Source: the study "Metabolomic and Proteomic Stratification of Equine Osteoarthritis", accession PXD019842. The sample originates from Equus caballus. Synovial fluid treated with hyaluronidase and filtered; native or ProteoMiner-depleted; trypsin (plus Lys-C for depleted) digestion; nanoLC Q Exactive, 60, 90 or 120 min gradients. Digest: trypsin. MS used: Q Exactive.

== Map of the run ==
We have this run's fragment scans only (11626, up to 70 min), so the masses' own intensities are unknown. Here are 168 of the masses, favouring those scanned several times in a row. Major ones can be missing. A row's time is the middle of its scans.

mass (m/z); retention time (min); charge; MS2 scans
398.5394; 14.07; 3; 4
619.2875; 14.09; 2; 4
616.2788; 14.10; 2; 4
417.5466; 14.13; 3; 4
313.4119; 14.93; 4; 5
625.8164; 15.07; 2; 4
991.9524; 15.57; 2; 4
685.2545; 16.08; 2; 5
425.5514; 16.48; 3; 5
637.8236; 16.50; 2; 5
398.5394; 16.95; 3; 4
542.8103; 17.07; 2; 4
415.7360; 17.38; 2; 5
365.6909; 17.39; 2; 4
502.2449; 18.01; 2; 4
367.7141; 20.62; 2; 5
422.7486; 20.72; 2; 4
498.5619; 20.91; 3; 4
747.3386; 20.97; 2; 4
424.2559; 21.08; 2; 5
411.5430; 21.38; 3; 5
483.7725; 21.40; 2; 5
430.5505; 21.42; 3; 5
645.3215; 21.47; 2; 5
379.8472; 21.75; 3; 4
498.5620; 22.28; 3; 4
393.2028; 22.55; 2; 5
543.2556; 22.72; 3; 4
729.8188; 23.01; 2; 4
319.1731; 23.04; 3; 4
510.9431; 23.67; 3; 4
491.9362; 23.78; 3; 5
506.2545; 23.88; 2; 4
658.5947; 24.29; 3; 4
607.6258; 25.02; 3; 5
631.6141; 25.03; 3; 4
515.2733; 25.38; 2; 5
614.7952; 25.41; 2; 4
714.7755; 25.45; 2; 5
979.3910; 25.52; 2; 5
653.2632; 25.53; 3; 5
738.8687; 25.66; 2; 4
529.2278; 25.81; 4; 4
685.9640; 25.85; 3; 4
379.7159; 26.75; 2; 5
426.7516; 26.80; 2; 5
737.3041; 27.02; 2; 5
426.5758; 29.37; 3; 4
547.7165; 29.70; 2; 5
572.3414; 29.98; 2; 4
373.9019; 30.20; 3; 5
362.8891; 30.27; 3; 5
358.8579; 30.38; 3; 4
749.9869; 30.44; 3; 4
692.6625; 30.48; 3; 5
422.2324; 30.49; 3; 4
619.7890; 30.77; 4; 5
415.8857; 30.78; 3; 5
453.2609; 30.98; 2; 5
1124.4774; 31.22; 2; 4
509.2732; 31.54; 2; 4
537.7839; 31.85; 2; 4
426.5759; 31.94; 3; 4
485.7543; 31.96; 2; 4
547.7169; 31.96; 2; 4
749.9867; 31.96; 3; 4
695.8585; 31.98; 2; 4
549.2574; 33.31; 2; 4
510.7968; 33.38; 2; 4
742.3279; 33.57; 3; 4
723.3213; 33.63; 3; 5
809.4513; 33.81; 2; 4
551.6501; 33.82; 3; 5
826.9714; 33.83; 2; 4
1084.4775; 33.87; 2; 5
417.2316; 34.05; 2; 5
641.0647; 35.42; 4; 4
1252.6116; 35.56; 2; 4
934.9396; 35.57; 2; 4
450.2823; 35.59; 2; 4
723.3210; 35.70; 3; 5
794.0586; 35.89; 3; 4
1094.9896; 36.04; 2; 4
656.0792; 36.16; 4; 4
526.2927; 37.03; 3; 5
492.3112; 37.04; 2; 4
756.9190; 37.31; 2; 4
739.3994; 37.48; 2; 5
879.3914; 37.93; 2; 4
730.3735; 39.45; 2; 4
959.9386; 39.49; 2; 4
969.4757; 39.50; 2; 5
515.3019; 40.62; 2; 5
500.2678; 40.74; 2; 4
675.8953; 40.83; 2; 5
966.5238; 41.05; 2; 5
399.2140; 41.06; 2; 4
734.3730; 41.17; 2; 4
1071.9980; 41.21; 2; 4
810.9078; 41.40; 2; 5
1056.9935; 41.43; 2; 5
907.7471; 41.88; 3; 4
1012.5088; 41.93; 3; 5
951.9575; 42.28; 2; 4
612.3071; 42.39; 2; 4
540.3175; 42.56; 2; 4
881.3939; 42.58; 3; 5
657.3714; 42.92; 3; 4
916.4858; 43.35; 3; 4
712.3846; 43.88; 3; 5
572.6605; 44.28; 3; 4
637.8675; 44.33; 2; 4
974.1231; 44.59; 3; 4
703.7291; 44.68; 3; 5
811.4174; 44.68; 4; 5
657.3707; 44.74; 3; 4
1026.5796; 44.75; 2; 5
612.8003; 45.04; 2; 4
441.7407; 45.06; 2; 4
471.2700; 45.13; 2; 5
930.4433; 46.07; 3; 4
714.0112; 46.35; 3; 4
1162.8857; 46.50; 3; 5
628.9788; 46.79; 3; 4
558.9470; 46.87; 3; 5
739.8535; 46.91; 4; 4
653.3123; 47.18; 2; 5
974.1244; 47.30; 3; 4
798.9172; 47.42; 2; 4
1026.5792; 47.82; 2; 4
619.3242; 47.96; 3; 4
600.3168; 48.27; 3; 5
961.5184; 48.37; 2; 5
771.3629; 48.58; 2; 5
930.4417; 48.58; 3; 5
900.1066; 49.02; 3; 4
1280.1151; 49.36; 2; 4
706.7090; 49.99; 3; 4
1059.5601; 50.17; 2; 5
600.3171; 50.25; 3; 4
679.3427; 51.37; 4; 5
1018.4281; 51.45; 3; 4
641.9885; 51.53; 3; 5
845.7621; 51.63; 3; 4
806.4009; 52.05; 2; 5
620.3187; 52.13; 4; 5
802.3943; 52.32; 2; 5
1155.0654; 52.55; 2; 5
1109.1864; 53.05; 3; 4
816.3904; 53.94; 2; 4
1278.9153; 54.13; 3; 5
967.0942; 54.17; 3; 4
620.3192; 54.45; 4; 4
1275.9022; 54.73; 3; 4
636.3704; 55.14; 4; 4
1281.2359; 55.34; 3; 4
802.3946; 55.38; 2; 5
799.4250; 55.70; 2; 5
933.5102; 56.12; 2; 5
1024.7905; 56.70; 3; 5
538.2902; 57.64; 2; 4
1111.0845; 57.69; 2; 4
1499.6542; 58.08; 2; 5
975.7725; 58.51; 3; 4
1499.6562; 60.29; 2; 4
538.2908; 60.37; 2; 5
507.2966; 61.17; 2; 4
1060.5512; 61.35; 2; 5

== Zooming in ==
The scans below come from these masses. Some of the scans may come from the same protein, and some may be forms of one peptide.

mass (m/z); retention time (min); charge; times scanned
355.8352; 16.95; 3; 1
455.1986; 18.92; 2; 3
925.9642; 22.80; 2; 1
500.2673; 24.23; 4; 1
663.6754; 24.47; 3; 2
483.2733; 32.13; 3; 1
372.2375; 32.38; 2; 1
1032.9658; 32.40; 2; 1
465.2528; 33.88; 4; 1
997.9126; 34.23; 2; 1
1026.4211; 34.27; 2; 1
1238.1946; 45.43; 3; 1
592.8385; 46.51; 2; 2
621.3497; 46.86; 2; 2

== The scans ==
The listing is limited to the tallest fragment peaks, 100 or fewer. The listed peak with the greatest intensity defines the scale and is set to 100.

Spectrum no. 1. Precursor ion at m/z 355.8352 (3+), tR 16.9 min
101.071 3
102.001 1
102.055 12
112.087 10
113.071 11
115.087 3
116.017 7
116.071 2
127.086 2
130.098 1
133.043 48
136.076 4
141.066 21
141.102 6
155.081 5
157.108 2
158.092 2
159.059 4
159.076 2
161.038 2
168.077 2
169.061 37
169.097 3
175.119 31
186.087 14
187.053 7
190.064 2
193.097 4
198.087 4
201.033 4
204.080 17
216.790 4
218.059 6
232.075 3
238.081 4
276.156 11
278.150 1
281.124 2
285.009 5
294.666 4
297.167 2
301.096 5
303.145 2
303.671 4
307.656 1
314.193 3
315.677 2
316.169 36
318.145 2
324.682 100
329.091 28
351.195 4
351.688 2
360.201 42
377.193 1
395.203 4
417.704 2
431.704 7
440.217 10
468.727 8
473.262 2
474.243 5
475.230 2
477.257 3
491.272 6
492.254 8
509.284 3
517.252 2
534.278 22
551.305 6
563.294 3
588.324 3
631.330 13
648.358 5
Annotated peaks:
y1	175.119
y4	551.305
y4^2	276.156
y5	648.358
y5^2	324.682
y6^2	360.201
y7^2	440.217
y8^2	468.727
y1-H2O	157.108
y1-NH3	158.092
y2-NH3	314.193
y3-NH3	477.257
y4-NH3	534.278
y5-NH3	631.330
y5-NH3^2	316.169
y6-NH3^2	351.688
y7-NH3^2	431.704
b2-H2O	169.061
b3-H2O	329.091
a1	102.055
a2	159.076
internal PG-CO	127.086
internal AP-CO	141.102
internal PG	155.081
internal AP	169.097
internal GC(cam)-CO	190.064
internal C(cam)A-CO	204.080
internal GC(cam)	218.059
internal C(cam)A	232.075
internal PGY	318.145
internal GYR	377.193
internal PGYR	474.243
R-NH3 immonium	112.087
C(cam) immonium	133.043
Y immonium	136.076
Peptide call: EGC(cam)APGYRR - very high

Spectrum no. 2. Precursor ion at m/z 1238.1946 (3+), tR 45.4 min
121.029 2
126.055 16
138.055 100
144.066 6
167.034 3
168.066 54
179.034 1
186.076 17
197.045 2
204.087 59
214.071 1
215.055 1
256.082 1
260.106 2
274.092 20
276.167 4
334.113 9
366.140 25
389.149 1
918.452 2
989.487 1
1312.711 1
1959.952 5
Annotated peaks: none
Peptide call: unknown

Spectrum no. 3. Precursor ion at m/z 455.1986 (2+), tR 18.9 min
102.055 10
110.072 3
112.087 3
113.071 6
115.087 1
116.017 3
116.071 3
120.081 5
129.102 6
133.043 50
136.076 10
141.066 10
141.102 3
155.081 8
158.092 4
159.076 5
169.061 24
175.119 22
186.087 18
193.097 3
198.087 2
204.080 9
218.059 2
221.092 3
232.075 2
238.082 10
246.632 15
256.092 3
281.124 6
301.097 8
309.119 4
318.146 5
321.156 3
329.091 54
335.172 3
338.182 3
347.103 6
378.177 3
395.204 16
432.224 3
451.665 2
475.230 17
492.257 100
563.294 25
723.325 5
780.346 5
Against scan 1, the neutral mass is about 156.10 Da lighter. Shared peaks include that scan's y1. Moved by the same mass, divided by the ion's charge: that scan's y4 to 395.204 (y3 here), y5 to 492.257 (y4 here), y5^2 to 246.632 (y4^2 here).
Annotated peaks:
y1	175.119
y2	338.182
y3	395.204
y4	492.257
y4^2	246.632
y5	563.294
y6	723.325
y7	780.346
b3	347.103
y1-NH3	158.092
y2-NH3	321.156
y3-NH3	378.177
y4-NH3	475.230
b2-H2O	169.061
b3-H2O	329.091
a1	102.055
a2	159.076
internal PG	155.081
internal GY-CO	193.097
internal C(cam)A-CO	204.080
internal GC(cam)	218.059
internal GY	221.092
internal C(cam)A	232.075
internal PGY	318.146
R-NH3 immonium	112.087
C(cam) immonium	133.043
Y immonium	136.076
Peptide call: EGC(cam)APGYR - very high

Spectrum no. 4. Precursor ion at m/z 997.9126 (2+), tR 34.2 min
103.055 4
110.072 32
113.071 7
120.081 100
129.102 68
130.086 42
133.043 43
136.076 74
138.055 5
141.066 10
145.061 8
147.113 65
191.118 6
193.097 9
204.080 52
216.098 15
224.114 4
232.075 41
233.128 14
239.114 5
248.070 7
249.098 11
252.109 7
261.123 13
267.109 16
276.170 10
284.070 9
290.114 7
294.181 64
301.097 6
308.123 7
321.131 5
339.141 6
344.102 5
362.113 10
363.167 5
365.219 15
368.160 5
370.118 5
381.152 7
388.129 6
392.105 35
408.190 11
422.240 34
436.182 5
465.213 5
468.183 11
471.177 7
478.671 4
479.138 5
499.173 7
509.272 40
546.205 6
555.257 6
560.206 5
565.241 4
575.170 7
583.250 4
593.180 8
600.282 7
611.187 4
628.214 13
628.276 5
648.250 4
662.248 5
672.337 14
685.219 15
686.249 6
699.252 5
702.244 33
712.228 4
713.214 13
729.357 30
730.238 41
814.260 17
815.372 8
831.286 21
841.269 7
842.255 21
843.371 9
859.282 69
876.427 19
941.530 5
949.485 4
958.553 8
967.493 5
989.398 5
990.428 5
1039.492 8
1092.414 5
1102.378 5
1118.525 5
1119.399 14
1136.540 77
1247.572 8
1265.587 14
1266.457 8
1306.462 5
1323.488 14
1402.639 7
Annotated peaks:
y1	147.113
y2	294.181
y3	365.219
y4	422.240
y5	509.272
y6	672.337
y7	729.357
y8	876.427
y9	1039.492
y10	1136.540
y11	1265.587
y12	1402.639
b2	232.075
b3	392.105
b4	479.138
b5	593.180
b6	730.238
b7	859.282
b8^2	478.671
b9	1119.399
b9^2	560.206
b10	1266.457
b11	1323.488
b11^2	662.248
y1-H2O	129.102
y1-NH3	130.086
y2-H2O	276.170
y10-H2O	1118.525
y11-H2O	1247.572
b5-H2O	575.170
b6-H2O	712.228
b6-NH3	713.214
b7-H2O	841.269
b7-NH3	842.255
b9-NH3	1102.378
b11-NH3	1306.462
a1	133.043
a2	204.080
a6	702.244
a7	831.286
prec-NH3^2	989.398
internal SG	145.061
internal SGA	216.098
internal NH-CO	224.114
internal PY-CO	233.128
internal HE-CO	239.114
internal C(cam)S	248.070
internal HE-H2O	249.098
internal NH	252.109
internal PY	261.123
internal HE	267.109
internal GYS-H2O	290.114
internal GYS	308.123
internal SNH-H2O	321.131
internal SNH	339.141
internal C(cam)SN-H2O	344.102
internal C(cam)SN	362.113
internal SGAF	363.167
internal YFG	368.160
internal NHE	381.152
internal PYF	408.190
internal PYFG	465.213
internal SNHE	468.183
internal C(cam)SNH	499.173
internal PYFGY	628.276
H immonium	110.072
F immonium	120.081
Y immonium	136.076
Peptide call: C(cam)AC(cam)SNHEPYFGYSGAFK - very high

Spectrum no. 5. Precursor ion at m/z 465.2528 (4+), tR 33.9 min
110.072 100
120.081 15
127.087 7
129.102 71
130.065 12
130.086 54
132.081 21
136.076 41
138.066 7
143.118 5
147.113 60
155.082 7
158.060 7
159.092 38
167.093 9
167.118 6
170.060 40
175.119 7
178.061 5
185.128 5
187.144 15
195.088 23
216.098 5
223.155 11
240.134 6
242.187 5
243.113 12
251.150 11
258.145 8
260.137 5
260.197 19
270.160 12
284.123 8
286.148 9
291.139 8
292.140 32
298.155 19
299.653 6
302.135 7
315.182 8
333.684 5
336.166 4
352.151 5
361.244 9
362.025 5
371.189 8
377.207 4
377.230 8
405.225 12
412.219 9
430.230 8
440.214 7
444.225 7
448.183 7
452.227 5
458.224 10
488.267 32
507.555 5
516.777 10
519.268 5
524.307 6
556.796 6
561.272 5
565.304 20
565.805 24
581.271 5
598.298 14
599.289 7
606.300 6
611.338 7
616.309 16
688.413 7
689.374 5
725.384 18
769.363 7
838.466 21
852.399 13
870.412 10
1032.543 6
Annotated peaks:
y1	147.113
y2	260.197
y3	361.244
y4	524.307
y5	611.338
y6	725.384
y7	838.466
y8^2	488.267
y9	1032.543
y9^2	516.777
y10^2	565.304
y10^3	377.207
b2	315.182
b3	444.225
b5	616.309
y1-H2O	129.102
y1-NH3	130.086
y2-H2O	242.187
y10-NH3^2	556.796
b2-NH3	298.155
b5-H2O	598.298
b5-H2O^2	299.653
internal PG-CO	127.087
internal PG	155.082
internal GH-CO	167.093
internal GH	195.088
internal HL-CO	223.155
internal KE-H2O	240.134
internal HL	251.150
internal KE	258.145
internal EAT-H2O	284.123
internal PGH	292.140
internal EAT	302.135
internal SYT	352.151
internal IPGH	405.225
internal KEAT	430.230
internal HLNS	452.227
internal PGHLN	519.268
internal PGHLNS	606.300
H immonium	110.072
Y immonium	136.076
W immonium	159.092
y10^2+i	565.805
Peptide call: WKEATIPGHLNSYTIK - very high

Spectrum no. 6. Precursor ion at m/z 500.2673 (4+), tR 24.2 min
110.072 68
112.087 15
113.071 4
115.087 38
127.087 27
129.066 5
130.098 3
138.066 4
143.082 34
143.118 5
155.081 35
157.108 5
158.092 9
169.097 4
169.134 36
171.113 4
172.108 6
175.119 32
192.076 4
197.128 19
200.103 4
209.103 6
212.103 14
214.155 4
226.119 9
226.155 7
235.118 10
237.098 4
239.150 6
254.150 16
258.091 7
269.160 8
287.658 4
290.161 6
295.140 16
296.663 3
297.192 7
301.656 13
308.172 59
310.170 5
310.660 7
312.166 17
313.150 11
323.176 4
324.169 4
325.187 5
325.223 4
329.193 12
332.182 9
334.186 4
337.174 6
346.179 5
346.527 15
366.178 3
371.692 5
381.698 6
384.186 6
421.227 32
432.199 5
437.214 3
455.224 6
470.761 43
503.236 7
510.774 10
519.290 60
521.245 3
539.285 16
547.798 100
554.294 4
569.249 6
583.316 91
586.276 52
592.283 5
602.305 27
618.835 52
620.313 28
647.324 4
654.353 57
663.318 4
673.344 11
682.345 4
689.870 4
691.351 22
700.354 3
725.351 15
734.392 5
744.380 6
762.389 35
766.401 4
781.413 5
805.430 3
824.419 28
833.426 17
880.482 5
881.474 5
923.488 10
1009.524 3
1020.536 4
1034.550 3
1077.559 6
Annotated peaks:
y1	175.119
y3	329.193
y5	586.276
y6^2	371.692
y7^2	421.227
y8^2	470.761
y9^2	519.290
y9^3	346.527
y10^2	547.798
y11^2	583.316
y12^2	618.835
y13^2	654.353
y14^2	689.870
b2	171.113
b3	308.172
b6	620.313
b6^2	310.660
b7	691.351
b7^2	346.179
b8	762.389
b8^2	381.698
b9	833.426
y1-H2O	157.108
y1-NH3	158.092
y3-NH3	312.166
y5-NH3	569.249
y6-NH3	725.351
y7-NH3	824.419
y8-NH3	923.488
y9-NH3	1020.536
y9-NH3^2	510.774
y10-NH3	1077.559
y10-NH3^2	539.285
b3-H2O	290.161
b6-H2O	602.305
b6-H2O^2	301.656
b7-H2O	673.344
b7-H2O^2	337.174
b8-H2O	744.380
a2	143.118
a8	734.392
a9	805.430
internal AA-CO	115.087
internal GP-CO	127.087
internal AG	129.066
internal AA	143.082
internal GP	155.081
internal PV-CO	169.134
internal PV	197.128
internal AAG	200.103
internal AH	209.103
internal PN	212.103
internal AGP	226.119
internal HP	235.118
internal GPV	254.150
internal PC(cam)	258.091
internal PNT-H2O	295.140
internal PNT	313.150
internal AGPV	325.187
internal PNTA	384.186
internal PNTAA	455.224
H immonium	110.072
R-NH3 immonium	112.087
Peptide call: VAHPNTAAAAGPVVRPC(cam)PGR - very high

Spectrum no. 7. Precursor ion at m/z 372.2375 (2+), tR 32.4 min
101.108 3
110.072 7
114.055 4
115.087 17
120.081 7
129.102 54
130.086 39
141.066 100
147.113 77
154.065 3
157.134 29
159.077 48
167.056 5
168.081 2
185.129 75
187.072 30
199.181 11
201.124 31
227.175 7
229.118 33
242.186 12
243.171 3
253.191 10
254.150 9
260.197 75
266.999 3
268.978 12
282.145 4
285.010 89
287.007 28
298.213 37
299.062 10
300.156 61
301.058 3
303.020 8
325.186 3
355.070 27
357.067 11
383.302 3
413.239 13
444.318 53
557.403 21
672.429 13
Annotated peaks:
y1	147.113
y2	260.197
y4	444.318
y5	557.403
y6	672.429
b2	187.072
b3	300.156
y1-H2O	129.102
y1-NH3	130.086
y2-H2O	242.186
y2-NH3	243.171
b3-H2O	282.145
a2	159.077
internal IAL	298.213
internal DIAL	413.239
K immonium	101.108
Peptide call: ADIALLK - moderate

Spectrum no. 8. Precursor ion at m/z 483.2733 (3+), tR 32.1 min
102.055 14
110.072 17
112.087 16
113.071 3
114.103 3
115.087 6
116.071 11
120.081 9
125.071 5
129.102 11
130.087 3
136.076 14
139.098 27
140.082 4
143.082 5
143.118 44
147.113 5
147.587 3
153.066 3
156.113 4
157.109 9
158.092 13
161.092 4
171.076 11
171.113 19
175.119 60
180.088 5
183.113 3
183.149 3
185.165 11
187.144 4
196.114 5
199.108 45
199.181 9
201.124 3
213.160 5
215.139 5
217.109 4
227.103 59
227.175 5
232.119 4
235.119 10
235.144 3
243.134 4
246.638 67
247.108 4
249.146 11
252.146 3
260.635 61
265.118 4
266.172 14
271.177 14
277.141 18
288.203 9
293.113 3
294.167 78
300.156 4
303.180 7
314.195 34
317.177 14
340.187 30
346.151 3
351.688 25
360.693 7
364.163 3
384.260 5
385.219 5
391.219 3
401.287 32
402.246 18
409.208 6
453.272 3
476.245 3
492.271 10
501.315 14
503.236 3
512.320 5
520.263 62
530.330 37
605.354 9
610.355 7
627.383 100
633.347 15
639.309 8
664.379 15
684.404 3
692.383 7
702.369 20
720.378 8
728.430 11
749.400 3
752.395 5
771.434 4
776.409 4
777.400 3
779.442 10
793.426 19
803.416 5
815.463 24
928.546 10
Annotated peaks:
y1	175.119
y2	288.203
y3	401.287
y4	530.330
y5	627.383
y5^2	314.195
y6	728.430
y7	815.463
y8	928.546
b2	294.167
b2^2	147.587
b3	391.219
b3^2	196.114
b4	520.263
b4^2	260.635
b5	633.347
b5^2	317.177
b6	720.378
b6^2	360.693
y1-H2O	157.109
y1-NH3	158.092
y2-NH3	271.177
y3-NH3	384.260
y4-H2O	512.320
y5-NH3	610.355
b2-NH3	277.141
b4-NH3	503.236
b6-H2O	702.369
b6-H2O^2	351.688
b7-H2O	803.416
a2	266.172
a4	492.271
a5	605.354
a6	692.383
internal TP-CO	171.113
internal LS-H2O	183.113
internal TP	199.108
internal LL-CO	199.181
internal LS	201.124
internal EL-CO	215.139
internal PE	227.103
internal LL	227.175
internal HP	235.119
internal EL	243.134
internal PEL	340.187
internal HPE-H2O	346.151
internal HPE	364.163
internal PELL	453.272
E immonium	102.055
H immonium	110.072
R-NH3 immonium	112.087
Peptide call: RHPELSTPELLR - very high

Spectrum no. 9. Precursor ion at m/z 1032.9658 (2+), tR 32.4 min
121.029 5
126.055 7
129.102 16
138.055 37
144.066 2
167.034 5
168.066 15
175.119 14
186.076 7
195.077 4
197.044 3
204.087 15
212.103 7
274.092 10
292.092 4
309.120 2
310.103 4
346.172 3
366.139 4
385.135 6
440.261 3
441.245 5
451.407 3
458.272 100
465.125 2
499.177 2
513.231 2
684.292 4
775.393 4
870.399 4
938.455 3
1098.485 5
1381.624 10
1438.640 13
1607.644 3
Annotated peaks:
y1	175.119
y4	458.272
y7	775.393
y8	938.455
y9	1098.485
y11	1381.624
y12	1438.640
b2	212.103
b5	499.177
b7	684.292
b14	1607.644
y4-H2O	440.261
y4-NH3	441.245
b2-NH3	195.077
b3-H2O	309.120
b3-NH3	310.103
b4-H2O	366.139
internal PDGD	385.135
internal PDGDK	513.231
Peptide call: NPDGDKGPWC(cam)YTTDPSVR - high

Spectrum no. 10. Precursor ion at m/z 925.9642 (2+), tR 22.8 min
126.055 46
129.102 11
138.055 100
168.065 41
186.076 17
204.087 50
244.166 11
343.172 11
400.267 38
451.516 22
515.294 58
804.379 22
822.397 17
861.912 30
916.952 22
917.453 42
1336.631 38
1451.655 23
Annotated peaks:
y2	244.166
y3	400.267
y4	515.294
b3	343.172
b11	1336.631
b12	1451.655
b13^2	804.379
y1-H2O	129.102
prec-H2O^2	916.952
prec-NH3^2	917.453
Peptide call: RGEC(cam)IIYSNKDDRPK - high

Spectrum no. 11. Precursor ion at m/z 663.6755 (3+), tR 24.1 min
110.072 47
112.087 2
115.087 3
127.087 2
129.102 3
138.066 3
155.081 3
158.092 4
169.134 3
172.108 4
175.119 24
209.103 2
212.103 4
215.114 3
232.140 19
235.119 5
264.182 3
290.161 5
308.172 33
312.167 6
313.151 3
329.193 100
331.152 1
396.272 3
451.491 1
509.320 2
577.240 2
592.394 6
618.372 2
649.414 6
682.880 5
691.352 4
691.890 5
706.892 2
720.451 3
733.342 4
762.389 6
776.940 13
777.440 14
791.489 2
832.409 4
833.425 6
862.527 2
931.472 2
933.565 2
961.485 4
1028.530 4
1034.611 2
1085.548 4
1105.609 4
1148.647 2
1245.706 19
Against scan 6, this peptide measures about 9.04 Da lighter. The peaks in common include scan 6's b3, b7, b8, b9, y1 and y3. Moved by the same mass: scan 6's y5 to 577.240.
Annotated peaks:
y1	175.119
y2	232.140
y3	329.193
y5	577.240
y6	733.342
y7	832.409
y8	931.472
y9	1028.530
y10	1085.548
b3	308.172
b7	691.352
b8	762.389
b9	833.425
b11	961.485
b15^2	706.892
y1-NH3	158.092
y2-NH3	215.114
y3-NH3	312.167
b3-H2O	290.161
internal GP-CO	127.087
internal GP	155.081
internal AH	209.103
internal PN	212.103
internal HP	235.119
internal PNT	313.151
H immonium	110.072
R-NH3 immonium	112.087
Peptide call: VAHPNTAAAAGPVVRPC(triox)PGR - high

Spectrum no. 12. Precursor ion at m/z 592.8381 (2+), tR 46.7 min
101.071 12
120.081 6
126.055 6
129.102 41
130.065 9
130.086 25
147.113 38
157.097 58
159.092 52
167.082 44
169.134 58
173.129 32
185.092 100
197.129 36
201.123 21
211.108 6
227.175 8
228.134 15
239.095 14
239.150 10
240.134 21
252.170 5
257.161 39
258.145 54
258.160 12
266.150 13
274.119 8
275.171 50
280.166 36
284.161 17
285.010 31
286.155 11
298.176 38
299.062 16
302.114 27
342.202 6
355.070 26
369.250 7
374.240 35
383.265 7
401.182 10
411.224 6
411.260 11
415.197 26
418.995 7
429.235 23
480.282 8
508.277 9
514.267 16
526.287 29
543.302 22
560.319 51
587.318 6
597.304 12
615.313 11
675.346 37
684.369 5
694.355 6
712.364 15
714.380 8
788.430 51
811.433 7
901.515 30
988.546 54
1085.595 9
Annotated peaks:
y1	147.113
y2	275.171
y3	374.240
y4	560.319
y5	675.346
y6	788.430
y7	901.515
y8	988.546
y9	1085.595
y9^2	543.302
b2	197.129
b3	284.161
b7	811.433
y1-H2O	129.102
y1-NH3	130.086
y2-H2O	257.161
y2-NH3	258.145
b3-H2O	266.150
a2	169.134
internal PS-CO	157.097
internal PS-H2O	167.082
internal SI-CO	173.129
internal PS	185.092
internal SI	201.123
internal IL	227.175
internal VQ	228.134
internal WV-CO	258.160
internal DW-CO	274.119
internal PSI-H2O	280.166
internal WV	286.155
internal PSI	298.176
internal DW	302.114
internal ILD	342.202
internal DWV	401.182
internal PSIL	411.260
internal LDW	415.197
internal SILD	429.235
internal LDWV	514.267
internal PSILD	526.287
internal PSILDW	712.364
Q immonium	101.071
W immonium	159.092
Peptide call: VPSILDWVQK - very high

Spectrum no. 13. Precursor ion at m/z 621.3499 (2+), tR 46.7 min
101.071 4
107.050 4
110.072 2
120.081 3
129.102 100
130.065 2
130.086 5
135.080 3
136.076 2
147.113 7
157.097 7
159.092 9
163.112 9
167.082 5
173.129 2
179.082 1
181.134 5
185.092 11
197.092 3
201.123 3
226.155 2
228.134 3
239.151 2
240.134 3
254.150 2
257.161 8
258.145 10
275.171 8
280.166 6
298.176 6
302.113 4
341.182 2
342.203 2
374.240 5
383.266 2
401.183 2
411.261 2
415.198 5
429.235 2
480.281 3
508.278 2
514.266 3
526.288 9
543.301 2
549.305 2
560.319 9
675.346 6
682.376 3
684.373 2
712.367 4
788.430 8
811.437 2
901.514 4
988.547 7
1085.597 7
Relative to scan 12, this peptide measures about 57.02 Da heavier. The peaks in common include scan 12's y3, y4, y5, y6, y7, y8, y9 and y9^2. Moved by the same mass: that scan's b2 to 254.150, b3 to 341.182.
Annotated peaks:
y1	147.113
y2	275.171
y3	374.240
y4	560.319
y5	675.346
y6	788.430
y7	901.514
y8	988.547
y9	1085.597
y9^2	543.301
b1	157.097
b2	254.150
b3	341.182
b6	682.376
y1-NH3	130.086
y2-H2O	257.161
y2-NH3	258.145
a1	129.102
a2	226.155
internal PS-H2O	167.082
internal SI-CO	173.129
internal PS	185.092
internal SI	201.123
internal VQ	228.134
internal PSI-H2O	280.166
internal PSI	298.176
internal DW	302.113
internal ILD	342.203
internal DWV	401.183
internal PSIL	411.261
internal LDW	415.198
internal SILD	429.235
internal LDWV	514.266
internal PSILD	526.288
internal PSILDW	712.367
Q immonium	101.071
W immonium	159.092
Peptide call: (cam)-VPSILDWVQK - high

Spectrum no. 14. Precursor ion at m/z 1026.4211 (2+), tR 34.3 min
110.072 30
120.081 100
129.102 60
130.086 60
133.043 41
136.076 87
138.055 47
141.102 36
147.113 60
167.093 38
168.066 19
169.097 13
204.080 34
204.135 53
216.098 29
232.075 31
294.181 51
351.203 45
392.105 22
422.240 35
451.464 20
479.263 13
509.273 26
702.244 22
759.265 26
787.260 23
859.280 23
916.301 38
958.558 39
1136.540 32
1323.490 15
Against scan 4, the neutral mass is about 57.02 Da heavier. Recurring here: that scan's b2, b3, y1, y2, y4, y5 and y10. Shifted by that mass: that scan's b6 to 787.260, b7 to 916.301, b10 to 1323.490.
Annotated peaks:
y1	147.113
y2	294.181
y4	422.240
y5	509.273
y10	1136.540
b2	232.075
b3	392.105
b6	787.260
b7	916.301
b10	1323.490
y1-H2O	129.102
y1-NH3	130.086
a1	133.043
a2	204.080
a6	759.265
internal SGA	216.098
H immonium	110.072
F immonium	120.081
Y immonium	136.076
Peptide call: C(cam)AC(cam)SNH(cam)EPYFGYSGAFK - moderate

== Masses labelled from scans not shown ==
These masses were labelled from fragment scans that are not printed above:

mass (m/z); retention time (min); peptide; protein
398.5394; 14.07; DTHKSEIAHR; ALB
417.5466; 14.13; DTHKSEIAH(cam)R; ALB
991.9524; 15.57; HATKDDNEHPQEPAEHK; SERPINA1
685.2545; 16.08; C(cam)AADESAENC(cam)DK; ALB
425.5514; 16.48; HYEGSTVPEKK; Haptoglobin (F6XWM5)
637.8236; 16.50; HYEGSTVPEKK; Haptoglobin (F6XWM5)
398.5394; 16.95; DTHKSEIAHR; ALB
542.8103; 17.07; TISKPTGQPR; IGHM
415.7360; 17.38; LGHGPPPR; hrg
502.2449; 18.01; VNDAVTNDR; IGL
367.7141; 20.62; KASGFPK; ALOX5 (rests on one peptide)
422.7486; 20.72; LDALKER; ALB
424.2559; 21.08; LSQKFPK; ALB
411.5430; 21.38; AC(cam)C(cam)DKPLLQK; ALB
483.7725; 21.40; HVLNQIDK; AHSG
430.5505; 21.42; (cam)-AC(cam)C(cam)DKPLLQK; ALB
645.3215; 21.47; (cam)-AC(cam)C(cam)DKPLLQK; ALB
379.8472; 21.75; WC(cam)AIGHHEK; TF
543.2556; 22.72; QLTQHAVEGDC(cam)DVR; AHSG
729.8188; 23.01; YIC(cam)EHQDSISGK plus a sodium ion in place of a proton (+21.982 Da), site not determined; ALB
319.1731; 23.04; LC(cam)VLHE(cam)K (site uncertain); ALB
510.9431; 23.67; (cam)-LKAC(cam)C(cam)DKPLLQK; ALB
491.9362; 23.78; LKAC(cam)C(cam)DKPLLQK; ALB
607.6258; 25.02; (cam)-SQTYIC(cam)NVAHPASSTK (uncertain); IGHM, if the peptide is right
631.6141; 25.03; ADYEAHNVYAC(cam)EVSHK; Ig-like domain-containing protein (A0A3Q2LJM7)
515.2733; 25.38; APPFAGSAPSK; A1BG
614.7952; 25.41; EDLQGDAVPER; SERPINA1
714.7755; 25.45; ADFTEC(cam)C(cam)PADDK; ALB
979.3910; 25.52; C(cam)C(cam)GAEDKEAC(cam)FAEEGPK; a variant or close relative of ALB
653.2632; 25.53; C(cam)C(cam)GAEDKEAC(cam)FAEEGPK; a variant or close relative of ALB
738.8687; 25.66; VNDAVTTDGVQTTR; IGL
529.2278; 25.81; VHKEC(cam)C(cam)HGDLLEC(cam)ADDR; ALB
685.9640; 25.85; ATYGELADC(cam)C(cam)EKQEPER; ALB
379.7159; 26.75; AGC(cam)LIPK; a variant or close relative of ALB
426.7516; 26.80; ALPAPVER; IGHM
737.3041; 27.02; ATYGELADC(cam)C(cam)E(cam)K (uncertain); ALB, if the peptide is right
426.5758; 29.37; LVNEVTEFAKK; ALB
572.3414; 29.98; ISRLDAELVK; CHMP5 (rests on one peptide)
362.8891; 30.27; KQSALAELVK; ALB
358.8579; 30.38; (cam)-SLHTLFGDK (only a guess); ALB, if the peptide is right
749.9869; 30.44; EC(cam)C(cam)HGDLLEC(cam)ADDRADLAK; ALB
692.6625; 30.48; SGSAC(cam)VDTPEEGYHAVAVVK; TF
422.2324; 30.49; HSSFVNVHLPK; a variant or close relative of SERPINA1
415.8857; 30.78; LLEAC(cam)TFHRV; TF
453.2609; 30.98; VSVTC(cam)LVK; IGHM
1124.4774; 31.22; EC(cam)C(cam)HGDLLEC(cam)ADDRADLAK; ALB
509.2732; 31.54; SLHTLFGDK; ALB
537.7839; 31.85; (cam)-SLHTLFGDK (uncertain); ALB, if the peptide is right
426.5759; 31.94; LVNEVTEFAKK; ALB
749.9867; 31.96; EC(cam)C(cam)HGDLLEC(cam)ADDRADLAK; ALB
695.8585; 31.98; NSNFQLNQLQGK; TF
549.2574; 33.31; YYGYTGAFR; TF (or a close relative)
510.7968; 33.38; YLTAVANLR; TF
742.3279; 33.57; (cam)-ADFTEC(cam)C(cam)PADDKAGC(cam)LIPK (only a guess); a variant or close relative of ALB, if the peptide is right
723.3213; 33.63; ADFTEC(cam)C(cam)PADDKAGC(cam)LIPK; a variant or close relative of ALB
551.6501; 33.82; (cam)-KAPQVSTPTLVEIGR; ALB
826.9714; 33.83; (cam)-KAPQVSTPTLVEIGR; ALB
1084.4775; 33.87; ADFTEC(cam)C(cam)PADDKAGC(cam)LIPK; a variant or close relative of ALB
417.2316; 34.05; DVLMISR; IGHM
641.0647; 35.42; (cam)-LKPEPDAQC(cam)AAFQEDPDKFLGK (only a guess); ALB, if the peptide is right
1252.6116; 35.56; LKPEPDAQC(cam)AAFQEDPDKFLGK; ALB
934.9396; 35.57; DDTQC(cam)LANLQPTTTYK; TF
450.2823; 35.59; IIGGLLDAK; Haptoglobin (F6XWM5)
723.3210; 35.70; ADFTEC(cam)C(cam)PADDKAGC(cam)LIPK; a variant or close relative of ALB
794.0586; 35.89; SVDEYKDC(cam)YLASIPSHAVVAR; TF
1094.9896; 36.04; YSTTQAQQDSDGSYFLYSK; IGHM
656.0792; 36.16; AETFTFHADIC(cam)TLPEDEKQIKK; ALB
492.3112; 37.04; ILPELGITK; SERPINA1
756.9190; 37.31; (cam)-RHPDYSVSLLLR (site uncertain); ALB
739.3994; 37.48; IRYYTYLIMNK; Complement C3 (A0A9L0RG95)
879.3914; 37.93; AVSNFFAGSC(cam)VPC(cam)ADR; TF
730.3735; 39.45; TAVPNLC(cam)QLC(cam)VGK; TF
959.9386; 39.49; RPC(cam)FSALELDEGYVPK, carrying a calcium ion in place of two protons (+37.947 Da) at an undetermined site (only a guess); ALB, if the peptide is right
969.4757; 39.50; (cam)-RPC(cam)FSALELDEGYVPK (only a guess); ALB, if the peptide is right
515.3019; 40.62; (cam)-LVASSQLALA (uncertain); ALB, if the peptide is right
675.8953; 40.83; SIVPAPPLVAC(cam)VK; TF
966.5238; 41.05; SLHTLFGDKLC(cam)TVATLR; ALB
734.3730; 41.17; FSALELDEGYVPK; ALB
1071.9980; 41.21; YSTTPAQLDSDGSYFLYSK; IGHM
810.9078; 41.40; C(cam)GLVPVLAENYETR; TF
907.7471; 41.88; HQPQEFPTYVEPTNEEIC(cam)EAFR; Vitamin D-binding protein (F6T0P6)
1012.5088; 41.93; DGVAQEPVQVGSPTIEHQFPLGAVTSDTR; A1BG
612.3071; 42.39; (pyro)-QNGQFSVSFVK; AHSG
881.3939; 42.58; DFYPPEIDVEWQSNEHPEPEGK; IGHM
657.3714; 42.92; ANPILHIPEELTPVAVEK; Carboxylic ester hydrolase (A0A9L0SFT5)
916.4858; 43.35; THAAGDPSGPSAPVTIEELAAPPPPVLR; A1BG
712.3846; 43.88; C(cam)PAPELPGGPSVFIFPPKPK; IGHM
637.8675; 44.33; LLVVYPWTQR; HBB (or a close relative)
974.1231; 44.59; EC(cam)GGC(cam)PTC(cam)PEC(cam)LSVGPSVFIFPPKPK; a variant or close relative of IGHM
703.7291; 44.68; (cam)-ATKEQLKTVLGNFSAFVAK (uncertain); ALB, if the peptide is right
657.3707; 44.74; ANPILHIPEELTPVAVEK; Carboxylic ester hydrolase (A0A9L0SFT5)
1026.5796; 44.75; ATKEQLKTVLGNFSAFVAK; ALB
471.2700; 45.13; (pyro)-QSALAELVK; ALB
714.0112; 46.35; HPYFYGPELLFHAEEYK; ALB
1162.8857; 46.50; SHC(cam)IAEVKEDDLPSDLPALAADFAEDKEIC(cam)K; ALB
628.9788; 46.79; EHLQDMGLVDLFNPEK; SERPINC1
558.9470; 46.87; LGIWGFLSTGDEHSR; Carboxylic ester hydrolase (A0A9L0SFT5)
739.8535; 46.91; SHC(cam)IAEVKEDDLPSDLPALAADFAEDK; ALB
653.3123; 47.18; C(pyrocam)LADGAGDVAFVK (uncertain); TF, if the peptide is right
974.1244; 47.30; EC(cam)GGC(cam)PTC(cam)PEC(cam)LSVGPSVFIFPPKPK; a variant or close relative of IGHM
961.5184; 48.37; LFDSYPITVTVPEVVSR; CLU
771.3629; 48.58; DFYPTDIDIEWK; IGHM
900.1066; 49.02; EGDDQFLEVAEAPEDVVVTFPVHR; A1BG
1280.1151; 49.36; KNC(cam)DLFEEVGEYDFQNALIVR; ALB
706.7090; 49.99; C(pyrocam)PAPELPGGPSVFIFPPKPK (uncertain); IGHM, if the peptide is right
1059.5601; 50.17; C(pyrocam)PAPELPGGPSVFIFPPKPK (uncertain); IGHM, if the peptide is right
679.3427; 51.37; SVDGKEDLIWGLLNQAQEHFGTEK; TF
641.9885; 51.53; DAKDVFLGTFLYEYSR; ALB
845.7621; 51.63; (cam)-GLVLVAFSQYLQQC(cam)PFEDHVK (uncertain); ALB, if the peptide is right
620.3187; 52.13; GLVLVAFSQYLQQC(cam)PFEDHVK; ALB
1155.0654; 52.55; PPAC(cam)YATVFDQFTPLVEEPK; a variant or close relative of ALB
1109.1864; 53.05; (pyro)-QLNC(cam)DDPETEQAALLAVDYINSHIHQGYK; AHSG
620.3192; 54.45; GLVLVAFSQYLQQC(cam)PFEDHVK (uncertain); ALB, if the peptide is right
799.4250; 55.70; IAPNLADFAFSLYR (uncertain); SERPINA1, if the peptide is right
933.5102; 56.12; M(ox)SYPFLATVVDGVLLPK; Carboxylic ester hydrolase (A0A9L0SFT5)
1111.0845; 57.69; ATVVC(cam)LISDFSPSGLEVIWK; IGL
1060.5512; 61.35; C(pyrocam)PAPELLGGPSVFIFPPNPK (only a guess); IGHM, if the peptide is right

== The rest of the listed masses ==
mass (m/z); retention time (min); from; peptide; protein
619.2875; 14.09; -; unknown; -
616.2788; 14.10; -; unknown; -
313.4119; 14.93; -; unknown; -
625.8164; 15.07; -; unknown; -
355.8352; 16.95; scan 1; EGC(cam)APGYRR; TF
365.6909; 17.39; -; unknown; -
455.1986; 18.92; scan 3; EGC(cam)APGYR; TF
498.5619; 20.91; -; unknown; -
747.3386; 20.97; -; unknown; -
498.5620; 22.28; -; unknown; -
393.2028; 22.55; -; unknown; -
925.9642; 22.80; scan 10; RGEC(cam)IIYSNKDDRPK; AFM
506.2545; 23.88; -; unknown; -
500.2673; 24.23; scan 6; VAHPNTAAAAGPVVRPC(cam)PGR; AHSG
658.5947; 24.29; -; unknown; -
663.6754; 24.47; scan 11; VAHPNTAAAAGPVVRPC(triox)PGR; AHSG
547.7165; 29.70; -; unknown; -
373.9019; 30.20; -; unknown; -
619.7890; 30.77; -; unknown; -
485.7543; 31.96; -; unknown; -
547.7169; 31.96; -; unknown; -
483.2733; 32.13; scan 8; RHPELSTPELLR; AFM
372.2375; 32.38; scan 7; ADIALLK (uncertain); PLG, if the peptide is right
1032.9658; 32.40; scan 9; NPDGDKGPWC(cam)YTTDPSVR; PLG
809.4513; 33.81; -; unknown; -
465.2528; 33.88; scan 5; WKEATIPGHLNSYTIK; FN1
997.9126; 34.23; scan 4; C(cam)AC(cam)SNHEPYFGYSGAFK; TF
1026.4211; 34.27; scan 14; C(cam)AC(cam)SNH(cam)EPYFGYSGAFK (uncertain); TF, if the peptide is right
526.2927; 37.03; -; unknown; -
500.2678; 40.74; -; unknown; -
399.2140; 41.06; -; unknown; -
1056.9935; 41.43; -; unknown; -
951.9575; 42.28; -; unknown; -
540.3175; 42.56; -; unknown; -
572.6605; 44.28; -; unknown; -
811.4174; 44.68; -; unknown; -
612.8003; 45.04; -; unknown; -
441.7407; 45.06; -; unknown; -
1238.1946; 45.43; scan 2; unknown; -
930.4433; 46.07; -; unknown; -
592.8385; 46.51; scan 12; VPSILDWVQK; Haptoglobin (F6XWM5)
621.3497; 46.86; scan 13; (cam)-VPSILDWVQK; Haptoglobin (F6XWM5)
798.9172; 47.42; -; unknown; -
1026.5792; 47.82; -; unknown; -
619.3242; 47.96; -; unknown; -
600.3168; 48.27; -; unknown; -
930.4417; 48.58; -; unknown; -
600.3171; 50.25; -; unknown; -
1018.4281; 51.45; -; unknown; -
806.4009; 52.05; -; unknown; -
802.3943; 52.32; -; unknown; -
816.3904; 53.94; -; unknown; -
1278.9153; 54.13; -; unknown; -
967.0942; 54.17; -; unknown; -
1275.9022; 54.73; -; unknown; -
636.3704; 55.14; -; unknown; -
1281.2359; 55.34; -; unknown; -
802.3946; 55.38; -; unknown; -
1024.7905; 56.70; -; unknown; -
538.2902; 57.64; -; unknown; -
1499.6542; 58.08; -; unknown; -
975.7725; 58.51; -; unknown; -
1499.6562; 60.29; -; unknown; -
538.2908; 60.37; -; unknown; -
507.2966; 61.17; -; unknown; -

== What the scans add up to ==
- Scans 1, 3 and 4: 3 peptides of Serotransferrin (TF, P27425). These scans cover residues 198-214 and 506-514 of its 706 residues. Scan 14 may belong here too.
- Scans 8 and 10: 2 peptides of Afamin (AFM, F7B3I5). These scans cover residues 310-324 and 361-372 of its 604 residues.